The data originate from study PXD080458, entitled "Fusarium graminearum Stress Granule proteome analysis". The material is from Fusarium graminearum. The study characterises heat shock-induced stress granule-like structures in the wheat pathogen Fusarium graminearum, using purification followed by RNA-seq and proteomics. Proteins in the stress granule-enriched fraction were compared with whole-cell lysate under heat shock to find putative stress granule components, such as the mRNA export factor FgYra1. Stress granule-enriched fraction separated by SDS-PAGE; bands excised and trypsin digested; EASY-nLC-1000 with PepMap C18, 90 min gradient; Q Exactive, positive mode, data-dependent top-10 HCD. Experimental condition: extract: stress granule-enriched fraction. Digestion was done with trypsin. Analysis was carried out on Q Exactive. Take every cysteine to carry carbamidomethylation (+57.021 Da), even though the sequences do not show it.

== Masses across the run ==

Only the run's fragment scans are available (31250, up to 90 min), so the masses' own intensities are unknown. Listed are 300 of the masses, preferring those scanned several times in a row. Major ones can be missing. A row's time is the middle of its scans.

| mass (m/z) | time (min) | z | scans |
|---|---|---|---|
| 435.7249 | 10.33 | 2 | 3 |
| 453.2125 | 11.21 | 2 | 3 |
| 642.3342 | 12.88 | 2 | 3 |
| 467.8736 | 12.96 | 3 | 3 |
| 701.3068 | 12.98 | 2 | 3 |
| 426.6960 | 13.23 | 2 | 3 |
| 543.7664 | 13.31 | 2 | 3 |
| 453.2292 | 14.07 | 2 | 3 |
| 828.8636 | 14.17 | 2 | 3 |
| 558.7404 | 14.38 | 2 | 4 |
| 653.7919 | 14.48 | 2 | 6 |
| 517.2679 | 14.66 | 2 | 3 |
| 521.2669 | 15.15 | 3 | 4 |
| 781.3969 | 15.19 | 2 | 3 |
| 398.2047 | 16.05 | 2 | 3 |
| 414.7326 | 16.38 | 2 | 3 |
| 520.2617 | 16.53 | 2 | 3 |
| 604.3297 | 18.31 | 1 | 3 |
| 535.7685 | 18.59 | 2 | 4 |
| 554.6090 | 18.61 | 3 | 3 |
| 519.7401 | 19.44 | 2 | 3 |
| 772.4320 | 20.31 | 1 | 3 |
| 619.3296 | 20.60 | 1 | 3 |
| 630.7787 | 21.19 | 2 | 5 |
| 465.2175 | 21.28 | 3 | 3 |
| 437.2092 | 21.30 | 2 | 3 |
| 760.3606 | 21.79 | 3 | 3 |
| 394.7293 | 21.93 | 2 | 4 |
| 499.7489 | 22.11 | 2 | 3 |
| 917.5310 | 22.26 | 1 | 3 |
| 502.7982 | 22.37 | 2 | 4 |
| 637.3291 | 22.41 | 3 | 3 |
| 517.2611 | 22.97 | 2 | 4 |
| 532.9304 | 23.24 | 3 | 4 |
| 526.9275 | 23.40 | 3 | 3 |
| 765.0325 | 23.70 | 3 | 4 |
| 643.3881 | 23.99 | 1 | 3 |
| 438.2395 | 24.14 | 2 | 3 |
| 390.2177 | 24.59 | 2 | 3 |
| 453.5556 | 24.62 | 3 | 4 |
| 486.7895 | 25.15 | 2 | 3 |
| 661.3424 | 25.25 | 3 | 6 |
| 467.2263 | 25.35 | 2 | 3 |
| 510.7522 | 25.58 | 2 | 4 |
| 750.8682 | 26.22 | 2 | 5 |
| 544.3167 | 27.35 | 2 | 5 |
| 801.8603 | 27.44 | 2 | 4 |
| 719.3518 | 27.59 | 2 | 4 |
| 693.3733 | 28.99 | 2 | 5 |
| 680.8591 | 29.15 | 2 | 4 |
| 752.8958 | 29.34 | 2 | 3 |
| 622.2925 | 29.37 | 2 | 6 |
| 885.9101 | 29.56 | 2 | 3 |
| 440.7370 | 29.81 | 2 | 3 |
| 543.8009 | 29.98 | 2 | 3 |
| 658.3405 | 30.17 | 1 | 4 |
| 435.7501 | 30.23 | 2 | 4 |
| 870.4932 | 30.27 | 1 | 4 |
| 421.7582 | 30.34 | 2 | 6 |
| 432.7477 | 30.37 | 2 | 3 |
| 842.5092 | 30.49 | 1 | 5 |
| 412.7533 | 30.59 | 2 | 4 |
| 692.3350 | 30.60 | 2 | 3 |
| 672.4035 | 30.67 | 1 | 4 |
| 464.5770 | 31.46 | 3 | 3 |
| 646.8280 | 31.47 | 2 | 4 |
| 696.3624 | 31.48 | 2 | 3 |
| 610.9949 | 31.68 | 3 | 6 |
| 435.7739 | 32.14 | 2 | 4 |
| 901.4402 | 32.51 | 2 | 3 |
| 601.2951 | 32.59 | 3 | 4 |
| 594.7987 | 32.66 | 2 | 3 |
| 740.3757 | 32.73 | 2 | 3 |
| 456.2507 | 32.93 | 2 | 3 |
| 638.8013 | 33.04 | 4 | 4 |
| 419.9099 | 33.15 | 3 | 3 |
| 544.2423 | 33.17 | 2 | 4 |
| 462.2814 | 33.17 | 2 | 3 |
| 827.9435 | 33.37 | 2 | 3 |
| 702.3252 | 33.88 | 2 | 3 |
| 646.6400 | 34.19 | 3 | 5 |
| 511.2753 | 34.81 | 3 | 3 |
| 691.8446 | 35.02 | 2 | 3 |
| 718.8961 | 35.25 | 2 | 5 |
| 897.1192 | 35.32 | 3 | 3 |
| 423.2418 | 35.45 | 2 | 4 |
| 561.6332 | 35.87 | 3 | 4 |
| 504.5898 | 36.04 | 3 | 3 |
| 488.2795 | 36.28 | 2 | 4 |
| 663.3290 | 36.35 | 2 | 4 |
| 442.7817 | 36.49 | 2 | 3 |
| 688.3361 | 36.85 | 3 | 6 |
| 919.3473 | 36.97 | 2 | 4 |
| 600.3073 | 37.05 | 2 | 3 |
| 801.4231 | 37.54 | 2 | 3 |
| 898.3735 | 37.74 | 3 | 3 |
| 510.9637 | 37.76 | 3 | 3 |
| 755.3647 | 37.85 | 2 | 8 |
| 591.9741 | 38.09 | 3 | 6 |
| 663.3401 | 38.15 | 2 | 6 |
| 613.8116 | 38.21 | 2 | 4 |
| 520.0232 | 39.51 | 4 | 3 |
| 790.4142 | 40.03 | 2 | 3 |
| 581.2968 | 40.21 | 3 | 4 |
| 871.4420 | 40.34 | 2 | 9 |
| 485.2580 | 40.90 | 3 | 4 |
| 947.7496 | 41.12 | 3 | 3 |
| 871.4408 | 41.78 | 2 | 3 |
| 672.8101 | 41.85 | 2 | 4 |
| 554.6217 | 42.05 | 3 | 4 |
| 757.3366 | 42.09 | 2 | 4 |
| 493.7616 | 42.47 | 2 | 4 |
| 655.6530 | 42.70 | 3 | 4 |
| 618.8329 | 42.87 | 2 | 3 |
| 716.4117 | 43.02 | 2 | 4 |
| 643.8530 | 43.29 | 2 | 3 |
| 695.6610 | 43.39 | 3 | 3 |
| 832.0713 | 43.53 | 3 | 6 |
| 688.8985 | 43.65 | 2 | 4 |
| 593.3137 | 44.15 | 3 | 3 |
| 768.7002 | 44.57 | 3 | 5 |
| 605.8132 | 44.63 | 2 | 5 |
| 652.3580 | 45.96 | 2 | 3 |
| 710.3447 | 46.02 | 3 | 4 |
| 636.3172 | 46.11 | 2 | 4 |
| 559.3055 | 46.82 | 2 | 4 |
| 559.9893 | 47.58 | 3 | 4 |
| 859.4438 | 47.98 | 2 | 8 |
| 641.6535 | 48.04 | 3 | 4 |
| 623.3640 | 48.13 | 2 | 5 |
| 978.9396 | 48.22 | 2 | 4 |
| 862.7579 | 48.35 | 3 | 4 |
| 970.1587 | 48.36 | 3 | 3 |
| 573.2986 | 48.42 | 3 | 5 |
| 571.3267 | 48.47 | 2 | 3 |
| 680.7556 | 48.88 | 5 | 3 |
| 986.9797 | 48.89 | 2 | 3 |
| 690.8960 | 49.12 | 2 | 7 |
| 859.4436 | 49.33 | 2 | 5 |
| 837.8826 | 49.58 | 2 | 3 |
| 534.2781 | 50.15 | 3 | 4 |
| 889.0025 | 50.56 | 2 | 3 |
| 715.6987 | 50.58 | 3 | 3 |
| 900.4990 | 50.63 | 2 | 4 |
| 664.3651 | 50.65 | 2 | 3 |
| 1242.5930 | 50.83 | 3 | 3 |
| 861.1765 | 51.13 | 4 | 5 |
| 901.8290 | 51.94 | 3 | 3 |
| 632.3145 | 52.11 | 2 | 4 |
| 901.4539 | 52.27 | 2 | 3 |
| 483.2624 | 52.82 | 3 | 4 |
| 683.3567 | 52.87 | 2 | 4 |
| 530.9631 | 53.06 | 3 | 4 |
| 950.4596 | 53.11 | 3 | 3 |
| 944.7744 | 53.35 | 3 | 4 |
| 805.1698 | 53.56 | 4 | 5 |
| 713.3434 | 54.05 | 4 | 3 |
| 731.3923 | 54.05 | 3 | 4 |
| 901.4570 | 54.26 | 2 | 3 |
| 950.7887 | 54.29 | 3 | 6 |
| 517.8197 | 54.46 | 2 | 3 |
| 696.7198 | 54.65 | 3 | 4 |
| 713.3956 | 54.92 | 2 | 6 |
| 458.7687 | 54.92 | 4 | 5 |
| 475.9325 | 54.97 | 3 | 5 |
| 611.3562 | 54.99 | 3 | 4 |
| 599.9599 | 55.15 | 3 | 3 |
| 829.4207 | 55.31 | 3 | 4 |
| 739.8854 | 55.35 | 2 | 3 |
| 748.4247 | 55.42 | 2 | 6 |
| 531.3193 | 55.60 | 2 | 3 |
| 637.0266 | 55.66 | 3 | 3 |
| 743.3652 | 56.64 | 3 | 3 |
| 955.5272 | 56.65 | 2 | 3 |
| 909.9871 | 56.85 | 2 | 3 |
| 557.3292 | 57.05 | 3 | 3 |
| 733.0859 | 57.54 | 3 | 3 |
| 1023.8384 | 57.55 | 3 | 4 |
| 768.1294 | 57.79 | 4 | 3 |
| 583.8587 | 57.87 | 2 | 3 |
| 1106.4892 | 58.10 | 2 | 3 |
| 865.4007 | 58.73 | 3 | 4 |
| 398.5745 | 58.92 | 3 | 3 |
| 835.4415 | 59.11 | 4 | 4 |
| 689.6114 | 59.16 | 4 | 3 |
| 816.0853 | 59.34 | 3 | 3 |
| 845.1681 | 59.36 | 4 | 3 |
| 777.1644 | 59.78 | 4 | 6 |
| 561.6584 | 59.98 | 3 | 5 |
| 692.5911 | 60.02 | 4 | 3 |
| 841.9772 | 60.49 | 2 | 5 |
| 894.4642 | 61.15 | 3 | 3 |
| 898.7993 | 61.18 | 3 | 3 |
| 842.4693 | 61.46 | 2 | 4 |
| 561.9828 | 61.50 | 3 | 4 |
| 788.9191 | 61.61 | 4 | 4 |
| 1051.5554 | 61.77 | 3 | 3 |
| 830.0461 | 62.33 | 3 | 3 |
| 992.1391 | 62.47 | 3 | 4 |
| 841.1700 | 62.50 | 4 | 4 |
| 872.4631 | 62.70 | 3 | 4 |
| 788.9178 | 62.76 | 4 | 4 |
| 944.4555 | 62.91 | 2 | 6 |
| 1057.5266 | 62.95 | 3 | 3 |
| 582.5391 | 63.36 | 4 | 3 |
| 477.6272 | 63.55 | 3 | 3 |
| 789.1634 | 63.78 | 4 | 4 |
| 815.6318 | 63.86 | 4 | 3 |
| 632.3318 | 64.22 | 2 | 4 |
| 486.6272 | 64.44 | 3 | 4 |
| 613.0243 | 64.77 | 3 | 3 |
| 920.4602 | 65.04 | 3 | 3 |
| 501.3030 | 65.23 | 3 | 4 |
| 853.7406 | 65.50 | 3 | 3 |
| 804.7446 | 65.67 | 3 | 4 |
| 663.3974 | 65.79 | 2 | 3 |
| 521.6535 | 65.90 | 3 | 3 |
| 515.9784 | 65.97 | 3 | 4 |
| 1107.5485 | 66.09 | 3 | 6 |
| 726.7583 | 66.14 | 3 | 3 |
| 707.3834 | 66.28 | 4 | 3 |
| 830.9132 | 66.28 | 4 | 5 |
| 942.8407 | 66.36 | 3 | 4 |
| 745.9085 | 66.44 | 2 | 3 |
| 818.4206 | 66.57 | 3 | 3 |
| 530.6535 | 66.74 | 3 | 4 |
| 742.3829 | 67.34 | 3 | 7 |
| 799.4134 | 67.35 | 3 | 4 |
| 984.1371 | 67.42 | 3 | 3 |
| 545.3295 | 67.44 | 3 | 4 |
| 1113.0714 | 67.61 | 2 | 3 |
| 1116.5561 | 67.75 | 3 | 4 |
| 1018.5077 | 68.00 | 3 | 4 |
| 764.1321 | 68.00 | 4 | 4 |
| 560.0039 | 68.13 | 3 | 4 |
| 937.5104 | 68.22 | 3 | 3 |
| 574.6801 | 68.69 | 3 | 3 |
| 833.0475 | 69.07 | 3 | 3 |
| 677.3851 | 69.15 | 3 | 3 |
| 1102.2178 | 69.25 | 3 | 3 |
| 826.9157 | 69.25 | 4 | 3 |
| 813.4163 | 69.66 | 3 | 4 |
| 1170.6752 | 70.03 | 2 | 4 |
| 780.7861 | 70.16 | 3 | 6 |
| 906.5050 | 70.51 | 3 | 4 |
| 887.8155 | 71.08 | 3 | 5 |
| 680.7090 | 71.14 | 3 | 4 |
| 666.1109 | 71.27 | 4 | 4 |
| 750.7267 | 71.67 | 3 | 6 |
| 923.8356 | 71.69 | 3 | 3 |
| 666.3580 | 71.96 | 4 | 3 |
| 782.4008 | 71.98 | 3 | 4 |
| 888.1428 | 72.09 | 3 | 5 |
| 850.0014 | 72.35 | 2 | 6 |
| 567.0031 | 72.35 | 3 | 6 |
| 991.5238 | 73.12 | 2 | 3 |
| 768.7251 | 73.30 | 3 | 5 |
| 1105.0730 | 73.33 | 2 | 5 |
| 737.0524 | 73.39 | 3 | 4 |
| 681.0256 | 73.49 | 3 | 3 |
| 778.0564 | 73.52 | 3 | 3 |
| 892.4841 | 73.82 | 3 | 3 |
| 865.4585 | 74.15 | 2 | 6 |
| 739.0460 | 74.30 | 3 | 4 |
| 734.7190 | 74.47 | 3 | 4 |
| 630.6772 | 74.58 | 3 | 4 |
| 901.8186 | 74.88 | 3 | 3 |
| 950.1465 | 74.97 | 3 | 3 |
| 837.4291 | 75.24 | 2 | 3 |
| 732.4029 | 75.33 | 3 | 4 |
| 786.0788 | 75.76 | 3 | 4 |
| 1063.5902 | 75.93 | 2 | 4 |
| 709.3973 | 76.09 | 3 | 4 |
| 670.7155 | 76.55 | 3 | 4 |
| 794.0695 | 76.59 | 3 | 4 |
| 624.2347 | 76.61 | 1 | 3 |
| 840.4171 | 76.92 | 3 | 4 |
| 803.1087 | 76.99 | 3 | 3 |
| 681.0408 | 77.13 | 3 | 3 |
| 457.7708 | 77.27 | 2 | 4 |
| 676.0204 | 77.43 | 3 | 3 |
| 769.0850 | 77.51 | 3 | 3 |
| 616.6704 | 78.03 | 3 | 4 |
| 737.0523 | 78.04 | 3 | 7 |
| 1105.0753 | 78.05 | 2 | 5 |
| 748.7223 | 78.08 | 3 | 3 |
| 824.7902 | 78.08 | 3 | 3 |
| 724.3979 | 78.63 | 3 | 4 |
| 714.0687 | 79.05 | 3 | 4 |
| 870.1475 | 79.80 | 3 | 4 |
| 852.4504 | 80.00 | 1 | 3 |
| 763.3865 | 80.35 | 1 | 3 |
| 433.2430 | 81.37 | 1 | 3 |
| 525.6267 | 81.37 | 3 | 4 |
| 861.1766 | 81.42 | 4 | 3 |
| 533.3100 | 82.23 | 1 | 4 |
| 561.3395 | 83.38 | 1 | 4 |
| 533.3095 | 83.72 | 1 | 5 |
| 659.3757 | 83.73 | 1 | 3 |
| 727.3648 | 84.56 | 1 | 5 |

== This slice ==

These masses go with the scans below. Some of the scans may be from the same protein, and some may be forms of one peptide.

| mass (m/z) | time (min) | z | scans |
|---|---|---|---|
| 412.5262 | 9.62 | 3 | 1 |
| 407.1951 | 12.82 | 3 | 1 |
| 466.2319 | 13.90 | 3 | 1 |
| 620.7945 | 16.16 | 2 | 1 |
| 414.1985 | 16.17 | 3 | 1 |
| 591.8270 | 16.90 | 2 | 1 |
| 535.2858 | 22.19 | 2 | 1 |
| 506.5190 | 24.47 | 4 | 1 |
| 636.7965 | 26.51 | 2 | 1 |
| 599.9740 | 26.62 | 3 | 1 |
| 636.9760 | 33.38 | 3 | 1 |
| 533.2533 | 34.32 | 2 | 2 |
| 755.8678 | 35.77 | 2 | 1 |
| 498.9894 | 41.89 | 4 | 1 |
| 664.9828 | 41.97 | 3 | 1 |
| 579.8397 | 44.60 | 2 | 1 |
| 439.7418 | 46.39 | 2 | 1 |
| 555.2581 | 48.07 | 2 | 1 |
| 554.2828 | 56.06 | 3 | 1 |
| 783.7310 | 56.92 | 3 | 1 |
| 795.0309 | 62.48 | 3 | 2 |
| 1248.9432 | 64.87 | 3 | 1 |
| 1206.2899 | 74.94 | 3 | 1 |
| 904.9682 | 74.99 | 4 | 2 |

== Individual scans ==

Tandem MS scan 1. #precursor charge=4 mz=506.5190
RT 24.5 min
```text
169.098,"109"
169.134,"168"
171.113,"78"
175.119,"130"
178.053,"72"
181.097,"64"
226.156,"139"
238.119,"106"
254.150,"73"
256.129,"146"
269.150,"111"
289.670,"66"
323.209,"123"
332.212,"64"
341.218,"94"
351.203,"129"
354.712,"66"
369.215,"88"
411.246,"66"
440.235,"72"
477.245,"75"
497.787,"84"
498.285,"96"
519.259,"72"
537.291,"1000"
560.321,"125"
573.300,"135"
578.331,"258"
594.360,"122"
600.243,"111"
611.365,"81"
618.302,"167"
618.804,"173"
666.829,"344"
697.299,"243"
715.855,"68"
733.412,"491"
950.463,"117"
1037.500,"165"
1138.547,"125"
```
Peak annotations:
ion	m/z
internal-PA	169.10
y1	175.12
b2	226.16
internal-PAS-H2O	238.12
internal-PAS	256.13
y5^2	269.15
b3	323.21
internal-PASI	369.22
y4	440.24
y14^3	477.25
y10^2	519.26
y5	537.29
b6	594.36
internal-PPTSGC	600.24
y12^2	618.30
y12^2 13C	618.80
y13^2	666.83
y7	733.41
y9	950.46
y10	1037.50
y11	1138.55
Candidates:
1. PKPASIPPPTSGCPVPHGAR, 99%
Protein: Holocytochrome c-type synthase (FUG_LOCUS768, A0A2H3FLP2, Gibberella zeae)

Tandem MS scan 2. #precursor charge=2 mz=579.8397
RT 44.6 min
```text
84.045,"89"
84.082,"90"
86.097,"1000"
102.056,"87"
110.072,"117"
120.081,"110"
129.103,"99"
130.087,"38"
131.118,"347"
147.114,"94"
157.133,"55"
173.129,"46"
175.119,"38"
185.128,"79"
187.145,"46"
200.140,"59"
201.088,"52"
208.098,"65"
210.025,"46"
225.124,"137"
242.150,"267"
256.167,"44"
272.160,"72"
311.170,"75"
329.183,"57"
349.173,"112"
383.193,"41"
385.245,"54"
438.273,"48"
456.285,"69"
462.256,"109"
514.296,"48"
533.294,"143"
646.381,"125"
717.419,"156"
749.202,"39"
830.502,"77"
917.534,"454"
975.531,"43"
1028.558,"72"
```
Peak annotations:
ion	m/z
immonium Q-NH3	84.05
immonium K-NH3	84.08
immonium L/I	86.10
y1-H2O	129.10
y1-NH3	130.09
y1	147.11
internal-LA-CO	157.13
internal-LA	185.13
b2-NH3	225.12
b2	242.15
internal-ALA	256.17
internal-SLA	272.16
b3-H2O	311.17
b3	329.18
y3	349.17
internal-SLAL	385.25
y4	462.26
y10-H2O^2	514.30
y5	533.29
y6	646.38
y7	717.42
y8	830.50
y9	917.53
y10-NH3	1028.56
Candidates:
1. LQSLALALSDK, 99%
Protein: PCI domain-containing protein (FUG_LOCUS477602, A0A4U9EN50, Gibberella zeae)

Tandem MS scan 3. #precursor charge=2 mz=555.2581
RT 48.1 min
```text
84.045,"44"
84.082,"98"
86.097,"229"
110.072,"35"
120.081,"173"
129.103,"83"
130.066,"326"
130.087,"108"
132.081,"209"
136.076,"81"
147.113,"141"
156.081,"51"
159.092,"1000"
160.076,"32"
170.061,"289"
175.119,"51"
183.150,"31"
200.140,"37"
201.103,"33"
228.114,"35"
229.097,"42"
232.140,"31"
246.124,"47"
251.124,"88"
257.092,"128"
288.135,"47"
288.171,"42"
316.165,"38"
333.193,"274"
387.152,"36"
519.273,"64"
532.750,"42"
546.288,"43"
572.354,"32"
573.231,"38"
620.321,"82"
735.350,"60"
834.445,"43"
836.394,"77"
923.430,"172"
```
Peak annotations:
ion	m/z
immonium K-NH3	84.08
y1-H2O	129.10
y1-NH3	130.09
y1	147.11
immonium W	159.09
a2	246.12
internal-TW	288.14
y2-NH3	316.17
y2	333.19
y3	519.27
b5-H2O	573.23
y4	620.32
y5	735.35
y6	836.39
y7	923.43
Candidates:
1. WSTDTWWK, 99%
Protein: Holocytochrome c-type synthase (FUG_LOCUS768, A0A2H3FLP2, Gibberella zeae)

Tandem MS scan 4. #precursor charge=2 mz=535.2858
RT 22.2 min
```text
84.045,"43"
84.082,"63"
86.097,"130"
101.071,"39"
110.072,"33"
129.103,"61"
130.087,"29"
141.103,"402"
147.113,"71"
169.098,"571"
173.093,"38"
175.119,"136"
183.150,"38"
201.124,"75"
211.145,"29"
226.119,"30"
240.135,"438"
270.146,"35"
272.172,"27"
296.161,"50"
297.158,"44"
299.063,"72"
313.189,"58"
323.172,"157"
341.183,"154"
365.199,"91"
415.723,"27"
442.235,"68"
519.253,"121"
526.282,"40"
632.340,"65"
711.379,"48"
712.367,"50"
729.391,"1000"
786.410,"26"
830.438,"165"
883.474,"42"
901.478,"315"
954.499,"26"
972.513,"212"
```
Peak annotations:
ion	m/z
immonium E-H2O	84.05
immonium L/I	86.10
a2	141.10
b2	169.10
internal-AT	173.09
y1	175.12
internal-PL-CO	183.15
internal-PL	211.15
b3	240.14
internal-ATP	270.15
a4	313.19
b4-H2O	323.17
b4	341.18
y7^2	365.20
y8^2	415.72
y9-H2O^2	442.24
y5	519.25
precursor-H2O^2	526.28
y6	632.34
y7-H2O	711.38
y7-NH3	712.37
y7	729.39
y8	830.44
y9-H2O	883.47
y9	901.48
y10-H2O	954.50
y10	972.51
Candidates:
1. PAATPLGSAER, 99%
Protein: Holocytochrome c-type synthase (FUG_LOCUS768, A0A2H3FLP2, Gibberella zeae)

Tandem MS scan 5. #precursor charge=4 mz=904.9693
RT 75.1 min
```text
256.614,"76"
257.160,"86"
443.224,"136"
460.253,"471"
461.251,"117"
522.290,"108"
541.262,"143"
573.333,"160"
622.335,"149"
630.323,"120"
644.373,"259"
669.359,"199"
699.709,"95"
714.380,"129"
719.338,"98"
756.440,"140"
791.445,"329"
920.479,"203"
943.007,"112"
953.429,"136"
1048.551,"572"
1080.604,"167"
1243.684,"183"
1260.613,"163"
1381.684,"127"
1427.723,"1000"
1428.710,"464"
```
Peak annotations:
ion	m/z
internal-QK	257.16
y4-NH3	443.22
y4	460.25
internal-PDLSQ	541.26
y5	573.33
y11^2	630.32
y6	644.37
internal-PDLSQK	669.36
y13^2	714.38
b7	756.44
y7	791.45
y8	920.48
y9	1048.55
b10	1080.60
b11	1243.68
y22-NH3^2	1260.61
y13	1427.72
Candidates:
1. SLISQLNPLNYMFPDLSQKPAPNQEFALPTSR, 90%
Protein: Holocytochrome c-type synthase (FUG_LOCUS768, A0A2H3FLP2, Gibberella zeae)

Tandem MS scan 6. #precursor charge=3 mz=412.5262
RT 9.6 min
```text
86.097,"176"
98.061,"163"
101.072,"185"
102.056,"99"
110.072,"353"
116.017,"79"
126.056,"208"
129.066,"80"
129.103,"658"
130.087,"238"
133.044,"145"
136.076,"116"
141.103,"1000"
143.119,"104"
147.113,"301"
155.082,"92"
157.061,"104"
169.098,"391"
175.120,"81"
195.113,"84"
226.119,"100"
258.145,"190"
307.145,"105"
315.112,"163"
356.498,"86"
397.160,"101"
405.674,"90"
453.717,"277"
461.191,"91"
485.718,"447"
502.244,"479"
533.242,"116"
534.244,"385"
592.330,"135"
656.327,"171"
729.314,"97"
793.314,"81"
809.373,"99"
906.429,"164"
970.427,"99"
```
Peak annotations:
ion	m/z
immonium Q	101.07
immonium H	110.07
y1-H2O	129.10
y1-NH3	130.09
immonium C(cam)	133.04
a2	141.10
y1	147.11
internal-PG	155.08
b2	169.10
internal-PP	195.11
y2-NH3	258.15
internal-PGC	315.11
y9^3	356.50
y8-CH4SO^2	453.72
y8^2	485.72
y9-CH4SO^2	502.24
y9^2	534.24
y5	656.33
y7-CH4SO	809.37
y8-CH4SO	906.43
y8	970.43
Candidates:
1. APPPGCPM(ox)HQK, 90%
Protein: Holocytochrome c-type synthase (FUG_LOCUS768, A0A2H3FLP2, Gibberella zeae)

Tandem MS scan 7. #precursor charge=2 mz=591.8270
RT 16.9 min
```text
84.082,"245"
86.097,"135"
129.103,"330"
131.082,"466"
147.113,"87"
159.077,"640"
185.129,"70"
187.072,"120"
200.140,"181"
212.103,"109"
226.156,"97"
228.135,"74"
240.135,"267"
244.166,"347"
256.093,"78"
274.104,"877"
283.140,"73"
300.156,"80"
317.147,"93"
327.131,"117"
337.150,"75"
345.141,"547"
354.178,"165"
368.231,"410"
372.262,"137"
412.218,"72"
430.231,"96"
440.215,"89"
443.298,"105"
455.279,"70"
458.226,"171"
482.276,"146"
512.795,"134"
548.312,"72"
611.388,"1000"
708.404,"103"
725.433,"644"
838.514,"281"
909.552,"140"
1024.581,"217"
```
Peak annotations:
ion	m/z
immonium K-NH3	84.08
immonium L/I	86.10
y1-H2O	129.10
a2	131.08
y1	147.11
b2	159.08
internal-AL	185.13
internal-AD	187.07
internal-AK	200.14
internal-NP	212.10
y2-H2O	226.16
internal-LN	228.14
internal-PAA	240.14
y2	244.17
b3-H2O	256.09
b3	274.10
internal-NPA	283.14
internal-DAL	300.16
a4	317.15
b4-H2O	327.13
b4	345.14
internal-NPAA	354.18
internal-PAAK	368.23
y3	372.26
a5	430.23
b5-H2O	440.22
y4	443.30
y9^2	455.28
b5	458.23
y10^2	512.80
y11^2	548.31
y6	611.39
y7-NH3	708.40
y7	725.43
y8	838.51
y9	909.55
y10	1024.58
Candidates:
1. SADALNPAAKPK, 99%
Protein: Holocytochrome c-type synthase (FUG_LOCUS768, A0A2H3FLP2, Gibberella zeae)

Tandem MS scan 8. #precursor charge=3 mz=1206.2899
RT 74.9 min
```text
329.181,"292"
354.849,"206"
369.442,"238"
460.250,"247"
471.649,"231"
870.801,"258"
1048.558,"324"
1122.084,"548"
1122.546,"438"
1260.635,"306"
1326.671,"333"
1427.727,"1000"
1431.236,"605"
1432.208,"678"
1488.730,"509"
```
Same neutral mass as scan 5, in a different charge state and at about the same time. Shared peaks include that scan's y4, y9 and y13.
Peak annotations:
ion	m/z
y4	460.25
y9	1048.56
y20^2	1122.08
y22-NH3^2	1260.64
y13	1427.73
y25^2	1431.24
Candidates:
1. SLISQLNPLNYMFPDLSQKPAPNQEFALPTSR, 60%
Protein: Holocytochrome c-type synthase (FUG_LOCUS768, A0A2H3FLP2, Gibberella zeae), if the peptide is right

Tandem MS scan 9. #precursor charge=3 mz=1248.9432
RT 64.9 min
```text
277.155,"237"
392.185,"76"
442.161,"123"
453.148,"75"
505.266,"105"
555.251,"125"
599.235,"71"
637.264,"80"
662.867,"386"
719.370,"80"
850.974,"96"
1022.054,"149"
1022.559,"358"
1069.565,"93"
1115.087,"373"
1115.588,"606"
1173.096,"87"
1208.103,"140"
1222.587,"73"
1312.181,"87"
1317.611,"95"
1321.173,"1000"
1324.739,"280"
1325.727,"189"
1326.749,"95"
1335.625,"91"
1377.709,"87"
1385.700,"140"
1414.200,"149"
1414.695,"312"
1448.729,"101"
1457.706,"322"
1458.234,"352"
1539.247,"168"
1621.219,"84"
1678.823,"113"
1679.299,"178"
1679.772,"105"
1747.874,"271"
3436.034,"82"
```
Peak annotations:
ion	m/z
b2	277.16
internal-DYY	442.16
b4	505.27
internal-PEADGE	599.24
y13^2	662.87
y19^2	1022.05
y19^2 13C	1022.56
y11	1069.57
y21^2	1115.09
y21^2 13C	1115.59
y25^2	1321.17
y13	1324.74
y26^2	1385.70
y27^2	1414.20
y27^2 13C	1414.70
y28^2	1457.71
y29^2	1539.25
Candidates:
1. YIIDYYSGEPEADGEPVFFLDVRPAATPLGSAER, 90%
Protein: Holocytochrome c-type synthase (FUG_LOCUS768, A0A2H3FLP2, Gibberella zeae)

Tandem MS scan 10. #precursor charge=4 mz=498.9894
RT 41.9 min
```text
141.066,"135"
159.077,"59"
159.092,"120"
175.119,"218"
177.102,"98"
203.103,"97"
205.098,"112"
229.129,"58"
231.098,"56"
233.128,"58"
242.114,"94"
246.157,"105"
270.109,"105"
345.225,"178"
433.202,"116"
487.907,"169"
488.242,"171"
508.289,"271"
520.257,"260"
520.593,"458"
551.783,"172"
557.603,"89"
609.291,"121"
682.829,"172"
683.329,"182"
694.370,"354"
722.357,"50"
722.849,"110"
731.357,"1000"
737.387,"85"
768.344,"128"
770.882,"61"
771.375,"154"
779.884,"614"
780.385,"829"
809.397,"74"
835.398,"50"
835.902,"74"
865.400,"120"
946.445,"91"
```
Peak annotations:
ion	m/z
internal-GT-H2O	141.07
internal-GT	159.08
immonium W	159.09
y1	175.12
a2	177.10
internal-TE-CO	203.10
b2	205.10
y2-NH3	229.13
internal-TE	231.10
y2	246.16
y3	345.23
y11^3	487.91
y11^3 13C	488.24
y4	508.29
y12^3	520.26
y12^3 13C	520.59
y8^2	551.78
y9^2	609.29
y10^2	682.83
y10^2 13C	683.33
y5	694.37
y11-H2O^2	722.36
y11-NH3^2	722.85
y11^2	731.36
internal-PFDRHD	768.34
y12-H2O^2	770.88
y12-NH3^2	771.38
y12^2	779.88
y12^2 13C	780.39
y6	809.40
y13-H2O^2	835.40
y13-H2O^2 13C	835.90
b14-H2O^2	865.40
Candidates:
1. FGTEPPFDRHDWYVAR, 99%
Protein: Holocytochrome c-type synthase (FUG_LOCUS768, A0A2H3FLP2, Gibberella zeae)

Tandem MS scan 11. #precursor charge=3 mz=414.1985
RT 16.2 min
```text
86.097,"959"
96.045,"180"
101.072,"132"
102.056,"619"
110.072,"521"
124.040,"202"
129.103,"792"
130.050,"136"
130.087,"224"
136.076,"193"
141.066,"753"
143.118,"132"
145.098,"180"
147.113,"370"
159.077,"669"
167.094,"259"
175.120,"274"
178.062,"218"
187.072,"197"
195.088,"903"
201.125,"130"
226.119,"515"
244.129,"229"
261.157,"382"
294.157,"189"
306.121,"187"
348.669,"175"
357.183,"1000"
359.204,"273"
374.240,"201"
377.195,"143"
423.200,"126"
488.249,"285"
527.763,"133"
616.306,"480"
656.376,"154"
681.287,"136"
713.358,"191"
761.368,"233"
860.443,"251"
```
Peak annotations:
ion	m/z
immonium L/I	86.10
immonium E	102.06
immonium H	110.07
y1-H2O	129.10
y1-NH3	130.09
y1	147.11
a2	159.08
b2	187.07
y2-NH3	244.13
y2	261.16
internal-GHV	294.16
y3	374.24
internal-EGHV	423.20
y9^2	527.76
y6	761.37
y7	860.44
Candidates:
1. GEGHVEEELNK, 99%
Protein: Holocytochrome c-type synthase (FUG_LOCUS768, A0A2H3FLP2, Gibberella zeae)

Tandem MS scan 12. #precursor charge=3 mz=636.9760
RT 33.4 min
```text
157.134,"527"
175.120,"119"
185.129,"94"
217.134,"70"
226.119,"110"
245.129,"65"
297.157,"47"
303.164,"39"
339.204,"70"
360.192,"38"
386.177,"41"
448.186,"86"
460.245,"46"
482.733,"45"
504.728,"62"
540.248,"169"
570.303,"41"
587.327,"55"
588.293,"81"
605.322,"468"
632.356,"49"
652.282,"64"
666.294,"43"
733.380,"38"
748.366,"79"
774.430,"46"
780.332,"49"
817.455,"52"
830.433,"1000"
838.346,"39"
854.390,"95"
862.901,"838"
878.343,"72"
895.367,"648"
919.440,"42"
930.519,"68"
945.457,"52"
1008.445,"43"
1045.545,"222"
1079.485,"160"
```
Peak annotations:
ion	m/z
a2	157.13
y1	175.12
b2	185.13
internal-PQ	226.12
y4^2	303.16
internal-GGDR	386.18
b9^2	482.73
b10^2	540.25
b6	570.30
y4-NH3	588.29
y4	605.32
y5	733.38
y11^2	748.37
y6	830.43
y14-NH3^2	854.39
y14^2	862.90
y15^2	919.44
y7	945.46
b10	1079.49
Candidates:
1. AIGGDRHEQDPQPWFR, 99%
Protein: Holocytochrome c-type synthase (FUG_LOCUS768, A0A2H3FLP2, Gibberella zeae)

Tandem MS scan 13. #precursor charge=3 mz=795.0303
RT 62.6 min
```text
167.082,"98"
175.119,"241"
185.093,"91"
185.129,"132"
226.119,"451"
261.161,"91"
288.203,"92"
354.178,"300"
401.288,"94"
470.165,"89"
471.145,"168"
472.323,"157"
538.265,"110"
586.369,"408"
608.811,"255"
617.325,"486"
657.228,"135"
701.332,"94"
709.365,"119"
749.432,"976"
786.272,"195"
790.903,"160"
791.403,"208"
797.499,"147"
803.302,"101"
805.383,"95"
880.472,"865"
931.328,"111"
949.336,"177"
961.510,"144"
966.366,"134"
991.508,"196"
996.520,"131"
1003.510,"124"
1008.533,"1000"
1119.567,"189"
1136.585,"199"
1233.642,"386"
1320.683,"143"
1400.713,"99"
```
Peak annotations:
ion	m/z
internal-PS-H2O	167.08
y1	175.12
internal-PS	185.09
internal-AL	185.13
internal-PQ	226.12
y2	288.20
internal-PQQ	354.18
y3	401.29
b6-H2O	470.17
b6-NH3	471.15
y4	472.32
internal-PSPQQ	538.27
y5	586.37
y10-NH3^2	608.81
y10^2	617.33
b7-NH3	657.23
y12^2	709.37
y6	749.43
b8-NH3	786.27
y13^2	790.90
y13^2 13C	791.40
b8	803.30
y7	880.47
b9-NH3	949.34
b9	966.37
y8-NH3	991.51
y8	1008.53
y9-NH3	1119.57
y9	1136.59
y10	1233.64
y11	1320.68
y12-NH3	1400.71
Candidates:
1. GSGDGNWEYPSPQQMYNALLR, 99%
Protein: Holocytochrome c-type synthase (FUG_LOCUS768, A0A2H3FLP2, Gibberella zeae)

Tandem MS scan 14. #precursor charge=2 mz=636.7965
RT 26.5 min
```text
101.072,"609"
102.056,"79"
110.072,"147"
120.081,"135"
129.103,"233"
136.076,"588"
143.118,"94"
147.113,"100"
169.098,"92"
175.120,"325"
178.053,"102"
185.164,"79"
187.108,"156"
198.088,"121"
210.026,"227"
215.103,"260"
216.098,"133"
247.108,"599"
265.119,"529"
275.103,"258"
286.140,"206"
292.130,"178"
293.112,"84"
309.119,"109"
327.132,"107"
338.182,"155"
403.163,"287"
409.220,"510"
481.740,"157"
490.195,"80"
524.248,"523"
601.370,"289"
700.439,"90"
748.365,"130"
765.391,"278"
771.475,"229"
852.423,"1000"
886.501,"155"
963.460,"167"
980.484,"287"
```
Peak annotations:
ion	m/z
immonium Q	101.07
a1	102.06
immonium Y	136.08
y1	175.12
internal-QS-H2O	198.09
internal-QS	216.10
a2	265.12
b2-H2O	275.10
internal-YQ	292.13
b2	293.11
y2	338.18
b3-H2O	403.16
y3	409.22
y8-H2O^2	481.74
b4-H2O	490.20
y4	524.25
y6-NH3	748.37
y6	765.39
y7	852.42
y8-NH3	963.46
y8	980.48
Candidates:
1. EYQSQIDAYR, 99%
Protein: PCI domain-containing protein (FUG_LOCUS477602, A0A4U9EN50, Gibberella zeae)

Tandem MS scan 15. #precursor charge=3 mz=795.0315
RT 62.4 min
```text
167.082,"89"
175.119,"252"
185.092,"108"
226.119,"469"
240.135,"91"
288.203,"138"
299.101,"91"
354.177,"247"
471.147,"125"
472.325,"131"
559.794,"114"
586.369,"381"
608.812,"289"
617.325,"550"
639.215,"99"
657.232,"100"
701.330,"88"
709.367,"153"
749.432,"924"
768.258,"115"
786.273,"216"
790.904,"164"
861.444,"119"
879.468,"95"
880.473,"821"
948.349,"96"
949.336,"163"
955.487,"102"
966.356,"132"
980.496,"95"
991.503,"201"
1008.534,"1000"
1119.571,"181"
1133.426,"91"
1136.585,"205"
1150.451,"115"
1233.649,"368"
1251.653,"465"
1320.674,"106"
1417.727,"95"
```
Same precursor as scan 13 and at about the same time. The peaks in common include scan 13's y7, y8, y9, y10, y10^2, y11, y12^2 and y13^2.
Peak annotations:
ion	m/z
internal-PS-H2O	167.08
y1	175.12
internal-PS	185.09
internal-PQ	226.12
y2	288.20
b4-H2O	299.10
internal-PQQ	354.18
b6-NH3	471.15
y4	472.33
y5	586.37
y10-NH3^2	608.81
y10^2	617.33
b7-NH3	657.23
y12^2	709.37
y6	749.43
b8-NH3	786.27
y13^2	790.90
y7	880.47
b9-H2O	948.35
b9-NH3	949.34
b9	966.36
y8-NH3	991.50
y8	1008.53
y9-NH3	1119.57
b11-NH3	1133.43
y9	1136.59
b11	1150.45
y10	1233.65
y11	1320.67
y12	1417.73
Candidates:
1. GSGDGNWEYPSPQQMYNALLR, 99%
Protein: Holocytochrome c-type synthase (FUG_LOCUS768, A0A2H3FLP2, Gibberella zeae)

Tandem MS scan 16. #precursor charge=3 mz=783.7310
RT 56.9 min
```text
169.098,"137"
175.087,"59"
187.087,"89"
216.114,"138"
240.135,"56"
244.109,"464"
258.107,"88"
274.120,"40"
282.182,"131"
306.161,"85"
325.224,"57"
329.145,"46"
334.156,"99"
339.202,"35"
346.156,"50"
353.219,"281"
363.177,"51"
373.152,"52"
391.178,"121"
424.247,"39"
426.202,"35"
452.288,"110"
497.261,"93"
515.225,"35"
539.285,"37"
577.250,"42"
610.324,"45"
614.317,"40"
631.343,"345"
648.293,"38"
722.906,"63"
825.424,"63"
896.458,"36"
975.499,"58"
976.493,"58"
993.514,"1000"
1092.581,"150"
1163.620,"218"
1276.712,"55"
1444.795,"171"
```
Peak annotations:
ion	m/z
internal-AP	169.10
a2	216.11
internal-AAP	240.14
b2	244.11
internal-ADA	258.11
internal-PAI	282.18
internal-WF-CO	306.16
internal-ADAA	329.15
internal-WF	334.16
internal-AVPA	339.20
internal-APAI	353.22
internal-PAGH	363.18
internal-WAD	373.15
b3	391.18
internal-PAIAV	452.29
y10^2	497.26
y6-NH3	614.32
y6	631.34
b5	648.29
y15^2	722.91
y8	825.42
y9	896.46
y10-H2O	975.50
y10-NH3	976.49
y10	993.51
y11	1092.58
y12	1163.62
y13	1276.71
y15	1444.80
Candidates:
1. GWFWADAAPAIAVPAGHPATTNK, 99%
Protein: Holocytochrome c-type synthase (FUG_LOCUS768, A0A2H3FLP2, Gibberella zeae)

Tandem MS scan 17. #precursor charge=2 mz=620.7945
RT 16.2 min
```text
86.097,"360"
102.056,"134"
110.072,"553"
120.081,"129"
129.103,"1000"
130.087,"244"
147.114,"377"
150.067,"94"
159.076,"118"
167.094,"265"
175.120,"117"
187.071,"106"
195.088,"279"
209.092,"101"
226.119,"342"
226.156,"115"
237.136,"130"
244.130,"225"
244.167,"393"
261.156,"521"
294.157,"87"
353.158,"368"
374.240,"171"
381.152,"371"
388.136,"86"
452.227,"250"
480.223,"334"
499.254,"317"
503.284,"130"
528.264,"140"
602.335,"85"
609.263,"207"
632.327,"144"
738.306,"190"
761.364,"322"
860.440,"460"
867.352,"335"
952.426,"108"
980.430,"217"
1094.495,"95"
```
The same neutral mass as scan 11, in a different charge state and at about the same time. The peaks in common include that scan's b2, y1, y2, y3, y6 and y7.
Peak annotations:
ion	m/z
immonium L/I	86.10
immonium E	102.06
immonium H	110.07
y1-H2O	129.10
y1-NH3	130.09
y1	147.11
a2	159.08
internal-GH-CO	167.09
b2	187.07
internal-GH	195.09
internal-HV	237.14
y2-NH3	244.13
y2	261.16
internal-GHV	294.16
a4	353.16
y3	374.24
b4	381.15
internal-EEE	388.14
a5	452.23
b5	480.22
y8^2	499.25
y4	503.28
b6	609.26
y5	632.33
b7	738.31
y6	761.36
y7	860.44
b8	867.35
b9	980.43
b10	1094.50
Candidates:
1. GEGHVEEELNK, 99%
Protein: Holocytochrome c-type synthase (FUG_LOCUS768, A0A2H3FLP2, Gibberella zeae)

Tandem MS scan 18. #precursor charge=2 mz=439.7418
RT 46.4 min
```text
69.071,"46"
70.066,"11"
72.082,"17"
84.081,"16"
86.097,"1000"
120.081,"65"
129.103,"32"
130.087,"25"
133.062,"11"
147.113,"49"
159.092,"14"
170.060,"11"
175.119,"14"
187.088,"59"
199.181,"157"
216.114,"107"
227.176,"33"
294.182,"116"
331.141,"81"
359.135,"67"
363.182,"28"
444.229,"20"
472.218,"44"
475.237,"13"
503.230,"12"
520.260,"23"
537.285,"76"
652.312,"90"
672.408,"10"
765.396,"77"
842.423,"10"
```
Peak annotations: no assignments
Candidates: unassigned

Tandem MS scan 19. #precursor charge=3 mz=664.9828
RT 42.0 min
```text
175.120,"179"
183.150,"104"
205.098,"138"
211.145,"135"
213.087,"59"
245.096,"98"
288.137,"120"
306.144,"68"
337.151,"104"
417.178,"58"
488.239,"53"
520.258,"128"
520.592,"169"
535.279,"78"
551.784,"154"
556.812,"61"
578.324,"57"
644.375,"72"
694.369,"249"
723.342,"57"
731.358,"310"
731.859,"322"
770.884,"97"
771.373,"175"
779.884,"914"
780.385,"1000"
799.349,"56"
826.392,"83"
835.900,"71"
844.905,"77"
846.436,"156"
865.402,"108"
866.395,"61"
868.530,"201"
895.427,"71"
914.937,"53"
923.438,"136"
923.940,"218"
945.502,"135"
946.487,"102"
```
Same neutral mass as scan 10, at another charge and at about the same time. The peaks in common include scan 10's b2, y1, y5, y8^2, y11^2 and y12^2.
Peak annotations:
ion	m/z
y1	175.12
b2	205.10
b3-H2O	288.14
b3	306.14
b4-H2O	417.18
internal-WYVA	520.26
y8^2	551.78
y5	694.37
y11^2	731.36
y11^2 13C	731.86
y12-H2O^2	770.88
y12-NH3^2	771.37
y12^2	779.88
y12^2 13C	780.39
b14-H2O^2	865.40
y15^2	923.44
y15^2 13C	923.94
Candidates:
1. FGTEPPFDRHDWYVAR, 99%
Protein: Holocytochrome c-type synthase (FUG_LOCUS768, A0A2H3FLP2, Gibberella zeae)

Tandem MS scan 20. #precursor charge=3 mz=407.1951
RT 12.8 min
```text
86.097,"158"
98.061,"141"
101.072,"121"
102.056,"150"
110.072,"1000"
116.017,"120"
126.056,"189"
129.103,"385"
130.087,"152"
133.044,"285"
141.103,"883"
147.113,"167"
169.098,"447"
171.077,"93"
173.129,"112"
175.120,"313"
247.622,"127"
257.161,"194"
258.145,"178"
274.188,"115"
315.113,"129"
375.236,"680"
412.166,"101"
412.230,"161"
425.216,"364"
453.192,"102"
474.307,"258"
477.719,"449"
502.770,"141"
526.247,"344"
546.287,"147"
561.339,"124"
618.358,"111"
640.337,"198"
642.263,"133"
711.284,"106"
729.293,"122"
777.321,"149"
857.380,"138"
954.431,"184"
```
Against scan 6, this peptide measures about 15.99 Da lighter. Shared peaks include scan 6's b2 and y1. Shifted by that mass, divided by the ion's charge: that scan's y8 to 954.43, y8^2 to 477.72, y9^2 to 526.25.
Peak annotations:
ion	m/z
immonium Q	101.07
immonium H	110.07
y1-H2O	129.10
y1-NH3	130.09
immonium C(cam)	133.04
a2	141.10
y1	147.11
b2	169.10
y2-H2O	257.16
y2-NH3	258.15
internal-PGC	315.11
internal-PPGC	412.17
y3	412.23
y8^2	477.72
y9^2	526.25
y7	857.38
y8	954.43
Candidates:
1. APPPGCPMHQK, 99%
Protein: Holocytochrome c-type synthase (FUG_LOCUS768, A0A2H3FLP2, Gibberella zeae)

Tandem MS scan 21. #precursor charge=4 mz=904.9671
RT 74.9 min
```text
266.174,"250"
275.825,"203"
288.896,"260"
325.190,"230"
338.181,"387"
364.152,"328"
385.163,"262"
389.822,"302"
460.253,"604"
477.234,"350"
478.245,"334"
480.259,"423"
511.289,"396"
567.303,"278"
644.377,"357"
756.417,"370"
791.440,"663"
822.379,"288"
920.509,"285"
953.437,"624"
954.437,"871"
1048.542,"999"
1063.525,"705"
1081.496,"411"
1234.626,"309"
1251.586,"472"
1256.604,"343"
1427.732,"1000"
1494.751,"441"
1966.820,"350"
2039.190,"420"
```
The same precursor as scan 5 and at about the same time. Recurring here: that scan's y4, y6, y7, y9 and y13.
Peak annotations:
ion	m/z
internal-LNP	325.19
y4	460.25
b5-H2O	511.29
y6	644.38
b7	756.42
y7	791.44
y9	1048.54
y13	1427.73
Candidates:
1. SLISQLNPLNYMFPDLSQKPAPNQEFALPTSR, 60%
Protein: Holocytochrome c-type synthase (FUG_LOCUS768, A0A2H3FLP2, Gibberella zeae), if the peptide is right

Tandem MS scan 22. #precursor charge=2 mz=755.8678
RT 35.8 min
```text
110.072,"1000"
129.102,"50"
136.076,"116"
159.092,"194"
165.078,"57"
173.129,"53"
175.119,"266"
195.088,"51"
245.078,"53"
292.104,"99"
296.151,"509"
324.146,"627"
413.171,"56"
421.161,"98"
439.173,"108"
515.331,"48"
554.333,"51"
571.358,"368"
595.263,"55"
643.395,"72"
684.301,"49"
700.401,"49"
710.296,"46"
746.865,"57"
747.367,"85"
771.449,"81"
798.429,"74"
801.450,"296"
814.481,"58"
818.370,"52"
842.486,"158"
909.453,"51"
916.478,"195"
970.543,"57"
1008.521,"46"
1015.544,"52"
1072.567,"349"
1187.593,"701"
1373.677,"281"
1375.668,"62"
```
Peak annotations:
ion	m/z
immonium H	110.07
immonium W	159.09
y1	175.12
a2	296.15
b2	324.15
b3-H2O	421.16
b3	439.17
y5-NH3	554.33
y5	571.36
b5	595.26
y6	700.40
b6	710.30
precursor-H2O^2	746.87
precursor-H2O^2 13C	747.37
y7	801.45
y8	916.48
y9	1015.54
y10	1072.57
y11	1187.59
y12	1373.68
Candidates:
1. HWDGVDTEPSLVR, 99%
Protein: Holocytochrome c-type synthase (FUG_LOCUS768, A0A2H3FLP2, Gibberella zeae)

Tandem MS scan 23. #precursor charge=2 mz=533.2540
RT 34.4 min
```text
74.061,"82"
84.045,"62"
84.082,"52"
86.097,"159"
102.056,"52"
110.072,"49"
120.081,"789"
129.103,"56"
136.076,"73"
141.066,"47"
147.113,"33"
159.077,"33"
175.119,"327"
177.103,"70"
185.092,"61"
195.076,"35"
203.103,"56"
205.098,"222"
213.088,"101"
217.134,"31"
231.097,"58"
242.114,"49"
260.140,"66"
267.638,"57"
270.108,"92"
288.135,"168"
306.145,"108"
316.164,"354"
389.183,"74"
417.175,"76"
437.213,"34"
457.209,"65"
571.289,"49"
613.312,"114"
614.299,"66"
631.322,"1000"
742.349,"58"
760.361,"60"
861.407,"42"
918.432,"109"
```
Compared with scan 19, this peptide measures about 927.43 Da lighter. Shared peaks include that scan's b2, b3 and y1. Moved by the same mass, divided by the ion's charge: that scan's y11^2 to 267.64 (y4^2 here), y12^2 to 316.16 (y5^2 here).
Peak annotations:
ion	m/z
immonium T	74.06
immonium E-H2O	84.05
immonium E	102.06
immonium F	120.08
internal-GT-H2O	141.07
internal-GT	159.08
y1	175.12
a2	177.10
internal-TE-CO	203.10
b2	205.10
internal-TE-H2O	213.09
internal-TE	231.10
y4^2	267.64
b3-H2O	288.14
b3	306.15
y5^2	316.16
b4-H2O	417.18
y3	437.21
internal-PPFD	457.21
y5-H2O	613.31
y5-NH3	614.30
y5	631.32
y6-H2O	742.35
y6	760.36
y7	861.41
y8	918.43
Candidates:
1. FGTEPPFDR, 99%
Protein: Holocytochrome c-type synthase (FUG_LOCUS768, A0A2H3FLP2, Gibberella zeae)

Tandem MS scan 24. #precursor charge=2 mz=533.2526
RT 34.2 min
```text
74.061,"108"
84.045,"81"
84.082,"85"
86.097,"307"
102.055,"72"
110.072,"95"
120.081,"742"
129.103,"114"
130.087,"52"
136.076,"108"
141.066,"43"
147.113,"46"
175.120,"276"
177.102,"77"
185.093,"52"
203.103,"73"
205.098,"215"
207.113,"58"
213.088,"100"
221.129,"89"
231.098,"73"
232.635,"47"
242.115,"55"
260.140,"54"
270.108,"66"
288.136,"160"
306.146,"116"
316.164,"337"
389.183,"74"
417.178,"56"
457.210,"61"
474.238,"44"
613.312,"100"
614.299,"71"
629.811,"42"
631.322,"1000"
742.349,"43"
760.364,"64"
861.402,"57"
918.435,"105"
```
The same precursor as scan 23 and at about the same time. Recurring here: that scan's b2, b3, y1, y5, y5^2, y6 and y8.
Peak annotations:
ion	m/z
immonium T	74.06
immonium E-H2O	84.05
immonium E	102.06
immonium F	120.08
y1	175.12
a2	177.10
internal-TE-CO	203.10
b2	205.10
internal-TE-H2O	213.09
internal-TE	231.10
b3-H2O	288.14
b3	306.15
y5^2	316.16
b4-H2O	417.18
internal-PPFD	457.21
y5-H2O	613.31
y5-NH3	614.30
y5	631.32
y6-H2O	742.35
y6	760.36
y8	918.44
Candidates:
1. FGTEPPFDR, 99%
Protein: Holocytochrome c-type synthase (FUG_LOCUS768, A0A2H3FLP2, Gibberella zeae)

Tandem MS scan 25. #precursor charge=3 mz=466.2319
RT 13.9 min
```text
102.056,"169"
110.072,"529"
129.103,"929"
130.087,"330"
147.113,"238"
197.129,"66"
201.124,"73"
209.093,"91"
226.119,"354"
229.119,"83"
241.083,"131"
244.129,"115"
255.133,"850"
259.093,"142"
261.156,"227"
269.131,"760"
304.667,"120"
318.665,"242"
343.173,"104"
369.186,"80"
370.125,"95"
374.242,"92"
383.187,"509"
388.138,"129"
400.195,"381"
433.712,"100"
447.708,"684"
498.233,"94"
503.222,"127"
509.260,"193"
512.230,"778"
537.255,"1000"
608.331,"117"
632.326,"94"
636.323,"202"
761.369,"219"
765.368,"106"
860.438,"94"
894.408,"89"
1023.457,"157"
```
Compared with scan 17, the neutral mass is about 156.10 Da heavier. The peaks in common include that scan's y1, y2, y3, y5, y6 and y7. Shifted by that mass: scan 17's b2 to 343.17 (b3 here), b4 to 537.26 (b5 here), b5 to 636.32 (b6 here), b6 to 765.37 (b7 here), b7 to 894.41 (b8 here).
Peak annotations:
ion	m/z
immonium E	102.06
immonium H	110.07
y1-H2O	129.10
y1-NH3	130.09
y1	147.11
internal-VE-CO	201.12
internal-VE	229.12
internal-EE-H2O	241.08
y2-NH3	244.13
internal-EE	259.09
y2	261.16
b5^2	269.13
b6^2	318.67
b3	343.17
internal-EEE-H2O	370.13
y3	374.24
b7^2	383.19
internal-EEE	388.14
b4	400.20
b8^2	447.71
b9-H2O^2	503.22
a5	509.26
b9^2	512.23
b5	537.26
a6	608.33
y5	632.33
b6	636.32
y6	761.37
b7	765.37
y7	860.44
b8	894.41
b9	1023.46
Candidates:
1. RGEGHVEEELNK, 99%
Protein: Holocytochrome c-type synthase (FUG_LOCUS768, A0A2H3FLP2, Gibberella zeae)

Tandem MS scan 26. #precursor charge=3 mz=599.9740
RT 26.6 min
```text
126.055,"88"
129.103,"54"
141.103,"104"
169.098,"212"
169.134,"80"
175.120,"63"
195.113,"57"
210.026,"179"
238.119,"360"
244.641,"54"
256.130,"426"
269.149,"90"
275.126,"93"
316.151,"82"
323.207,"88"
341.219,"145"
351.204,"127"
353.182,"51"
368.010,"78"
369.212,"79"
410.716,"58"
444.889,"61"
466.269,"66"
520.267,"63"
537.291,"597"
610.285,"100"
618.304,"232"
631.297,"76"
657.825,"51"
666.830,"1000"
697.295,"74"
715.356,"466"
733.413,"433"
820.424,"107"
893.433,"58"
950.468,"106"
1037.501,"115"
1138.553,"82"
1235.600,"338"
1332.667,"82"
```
Compared with scan 1, the neutral mass is about 225.15 Da lighter. The peaks in common include scan 1's y5, y5^2, y7, y9, y10, y11, y12^2 and y13^2. Shifted by that mass: that scan's b6 to 369.21 (b4 here).
Peak annotations:
ion	m/z
a2	141.10
b2	169.10
y1	175.12
internal-PP	195.11
b3-H2O	238.12
b3	256.13
y5^2	269.15
a4	341.22
b4-H2O	351.20
b4	369.21
b5	466.27
y5-NH3	520.27
y5	537.29
y12^2	618.30
y13-H2O^2	657.83
y13^2	666.83
y14^2	715.36
y7	733.41
y9	950.47
y10	1037.50
y11	1138.55
y12	1235.60
Candidates:
1. PASIPPPTSGCPVPHGAR, 99%
Protein: Holocytochrome c-type synthase (FUG_LOCUS768, A0A2H3FLP2, Gibberella zeae)

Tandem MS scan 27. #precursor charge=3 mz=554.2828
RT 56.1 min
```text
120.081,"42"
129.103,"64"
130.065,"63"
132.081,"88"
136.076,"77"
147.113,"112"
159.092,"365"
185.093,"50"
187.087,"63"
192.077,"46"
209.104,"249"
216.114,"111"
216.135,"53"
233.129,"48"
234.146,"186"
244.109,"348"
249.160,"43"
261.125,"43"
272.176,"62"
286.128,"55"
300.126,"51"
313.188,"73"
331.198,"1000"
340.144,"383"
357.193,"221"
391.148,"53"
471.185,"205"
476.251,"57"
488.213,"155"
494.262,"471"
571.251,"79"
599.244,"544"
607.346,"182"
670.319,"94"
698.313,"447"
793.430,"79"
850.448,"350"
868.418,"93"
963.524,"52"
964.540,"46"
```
Peak annotations:
ion	m/z
y1-H2O	129.10
immonium Y	136.08
y1	147.11
immonium W	159.09
internal-PS	185.09
b2	209.10
internal-GW-CO	216.11
y2-H2O	216.14
internal-YP-CO	233.13
y2	234.15
internal-GW	244.11
internal-YP	261.13
b5^2	300.13
y3-H2O	313.19
y3	331.20
b3	340.14
internal-LGW	357.19
internal-MMQ	391.15
b4	471.19
y4-H2O	476.25
y4	494.26
a5	571.25
b5	599.24
y5	607.35
a6	670.32
b6	698.31
y6	793.43
y7	850.45
b8	868.42
y8	963.52
Candidates:
1. AHMMQVLGWIYPSK, 99%
Protein: Holocytochrome c-type synthase (FUG_LOCUS768, A0A2H3FLP2, Gibberella zeae)

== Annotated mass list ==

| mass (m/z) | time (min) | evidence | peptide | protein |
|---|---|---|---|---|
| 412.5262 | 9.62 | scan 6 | APPPGCPM(ox)HQK | Holocytochrome c-type synthase (A0A2H3FLP2) |
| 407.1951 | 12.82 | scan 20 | APPPGCPMHQK | Holocytochrome c-type synthase (A0A2H3FLP2) |
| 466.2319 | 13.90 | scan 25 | RGEGHVEEELNK | Holocytochrome c-type synthase (A0A2H3FLP2) |
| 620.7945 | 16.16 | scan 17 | GEGHVEEELNK | Holocytochrome c-type synthase (A0A2H3FLP2) |
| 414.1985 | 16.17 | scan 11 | GEGHVEEELNK | Holocytochrome c-type synthase (A0A2H3FLP2) |
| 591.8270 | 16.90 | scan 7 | SADALNPAAKPK | Holocytochrome c-type synthase (A0A2H3FLP2) |
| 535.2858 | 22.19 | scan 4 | PAATPLGSAER | Holocytochrome c-type synthase (A0A2H3FLP2) |
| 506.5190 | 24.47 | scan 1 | PKPASIPPPTSGCPVPHGAR | Holocytochrome c-type synthase (A0A2H3FLP2) |
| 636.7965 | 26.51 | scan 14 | EYQSQIDAYR | PCI domain-containing protein (A0A4U9EN50) |
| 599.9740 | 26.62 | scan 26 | PASIPPPTSGCPVPHGAR | Holocytochrome c-type synthase (A0A2H3FLP2) |
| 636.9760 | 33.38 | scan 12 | AIGGDRHEQDPQPWFR | Holocytochrome c-type synthase (A0A2H3FLP2) |
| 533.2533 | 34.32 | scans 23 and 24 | FGTEPPFDR | Holocytochrome c-type synthase (A0A2H3FLP2) |
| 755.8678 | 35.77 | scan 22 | HWDGVDTEPSLVR | Holocytochrome c-type synthase (A0A2H3FLP2) |
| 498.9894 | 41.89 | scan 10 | FGTEPPFDRHDWYVAR | Holocytochrome c-type synthase (A0A2H3FLP2) |
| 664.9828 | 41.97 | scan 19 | FGTEPPFDRHDWYVAR | Holocytochrome c-type synthase (A0A2H3FLP2) |
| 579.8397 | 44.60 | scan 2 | LQSLALALSDK | PCI domain-containing protein (A0A4U9EN50) |
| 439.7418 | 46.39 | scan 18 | no label | - |
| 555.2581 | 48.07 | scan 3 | WSTDTWWK | Holocytochrome c-type synthase (A0A2H3FLP2) |
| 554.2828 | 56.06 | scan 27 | AHMMQVLGWIYPSK | Holocytochrome c-type synthase (A0A2H3FLP2) |
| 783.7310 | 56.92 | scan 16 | GWFWADAAPAIAVPAGHPATTNK | Holocytochrome c-type synthase (A0A2H3FLP2) |
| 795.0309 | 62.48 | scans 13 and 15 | GSGDGNWEYPSPQQMYNALLR | Holocytochrome c-type synthase (A0A2H3FLP2) |
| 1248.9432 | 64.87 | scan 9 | YIIDYYSGEPEADGEPVFFLDVRPAATPLGSAER | Holocytochrome c-type synthase (A0A2H3FLP2) |
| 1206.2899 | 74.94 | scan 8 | SLISQLNPLNYMFPDLSQKPAPNQEFALPTSR (uncertain) | Holocytochrome c-type synthase (A0A2H3FLP2), if the peptide is right |
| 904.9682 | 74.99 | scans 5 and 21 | SLISQLNPLNYMFPDLSQKPAPNQEFALPTSR | Holocytochrome c-type synthase (A0A2H3FLP2) |

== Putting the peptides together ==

- Scans 1, 3, 4, 5, 6, 7, 9, 10, 11, 12, 13, 15, 16, 17, 19, 20, 22, 23, 24, 25, 26 and 27: 17 peptides of Holocytochrome c-type synthase (FUG_LOCUS768, A0A2H3FLP2, Gibberella zeae). These scans cover residues 2-65, 72-103, 111-131, 180-204, 216-245, 256-289 and 293-316 of its 319 residues. Scans 8 and 21 may belong here too.
- Scans 2 and 14: 2 peptides of PCI domain-containing protein (FUG_LOCUS477602, A0A4U9EN50, Gibberella zeae). These scans cover residues 213-222 and 812-822 of its 893 residues.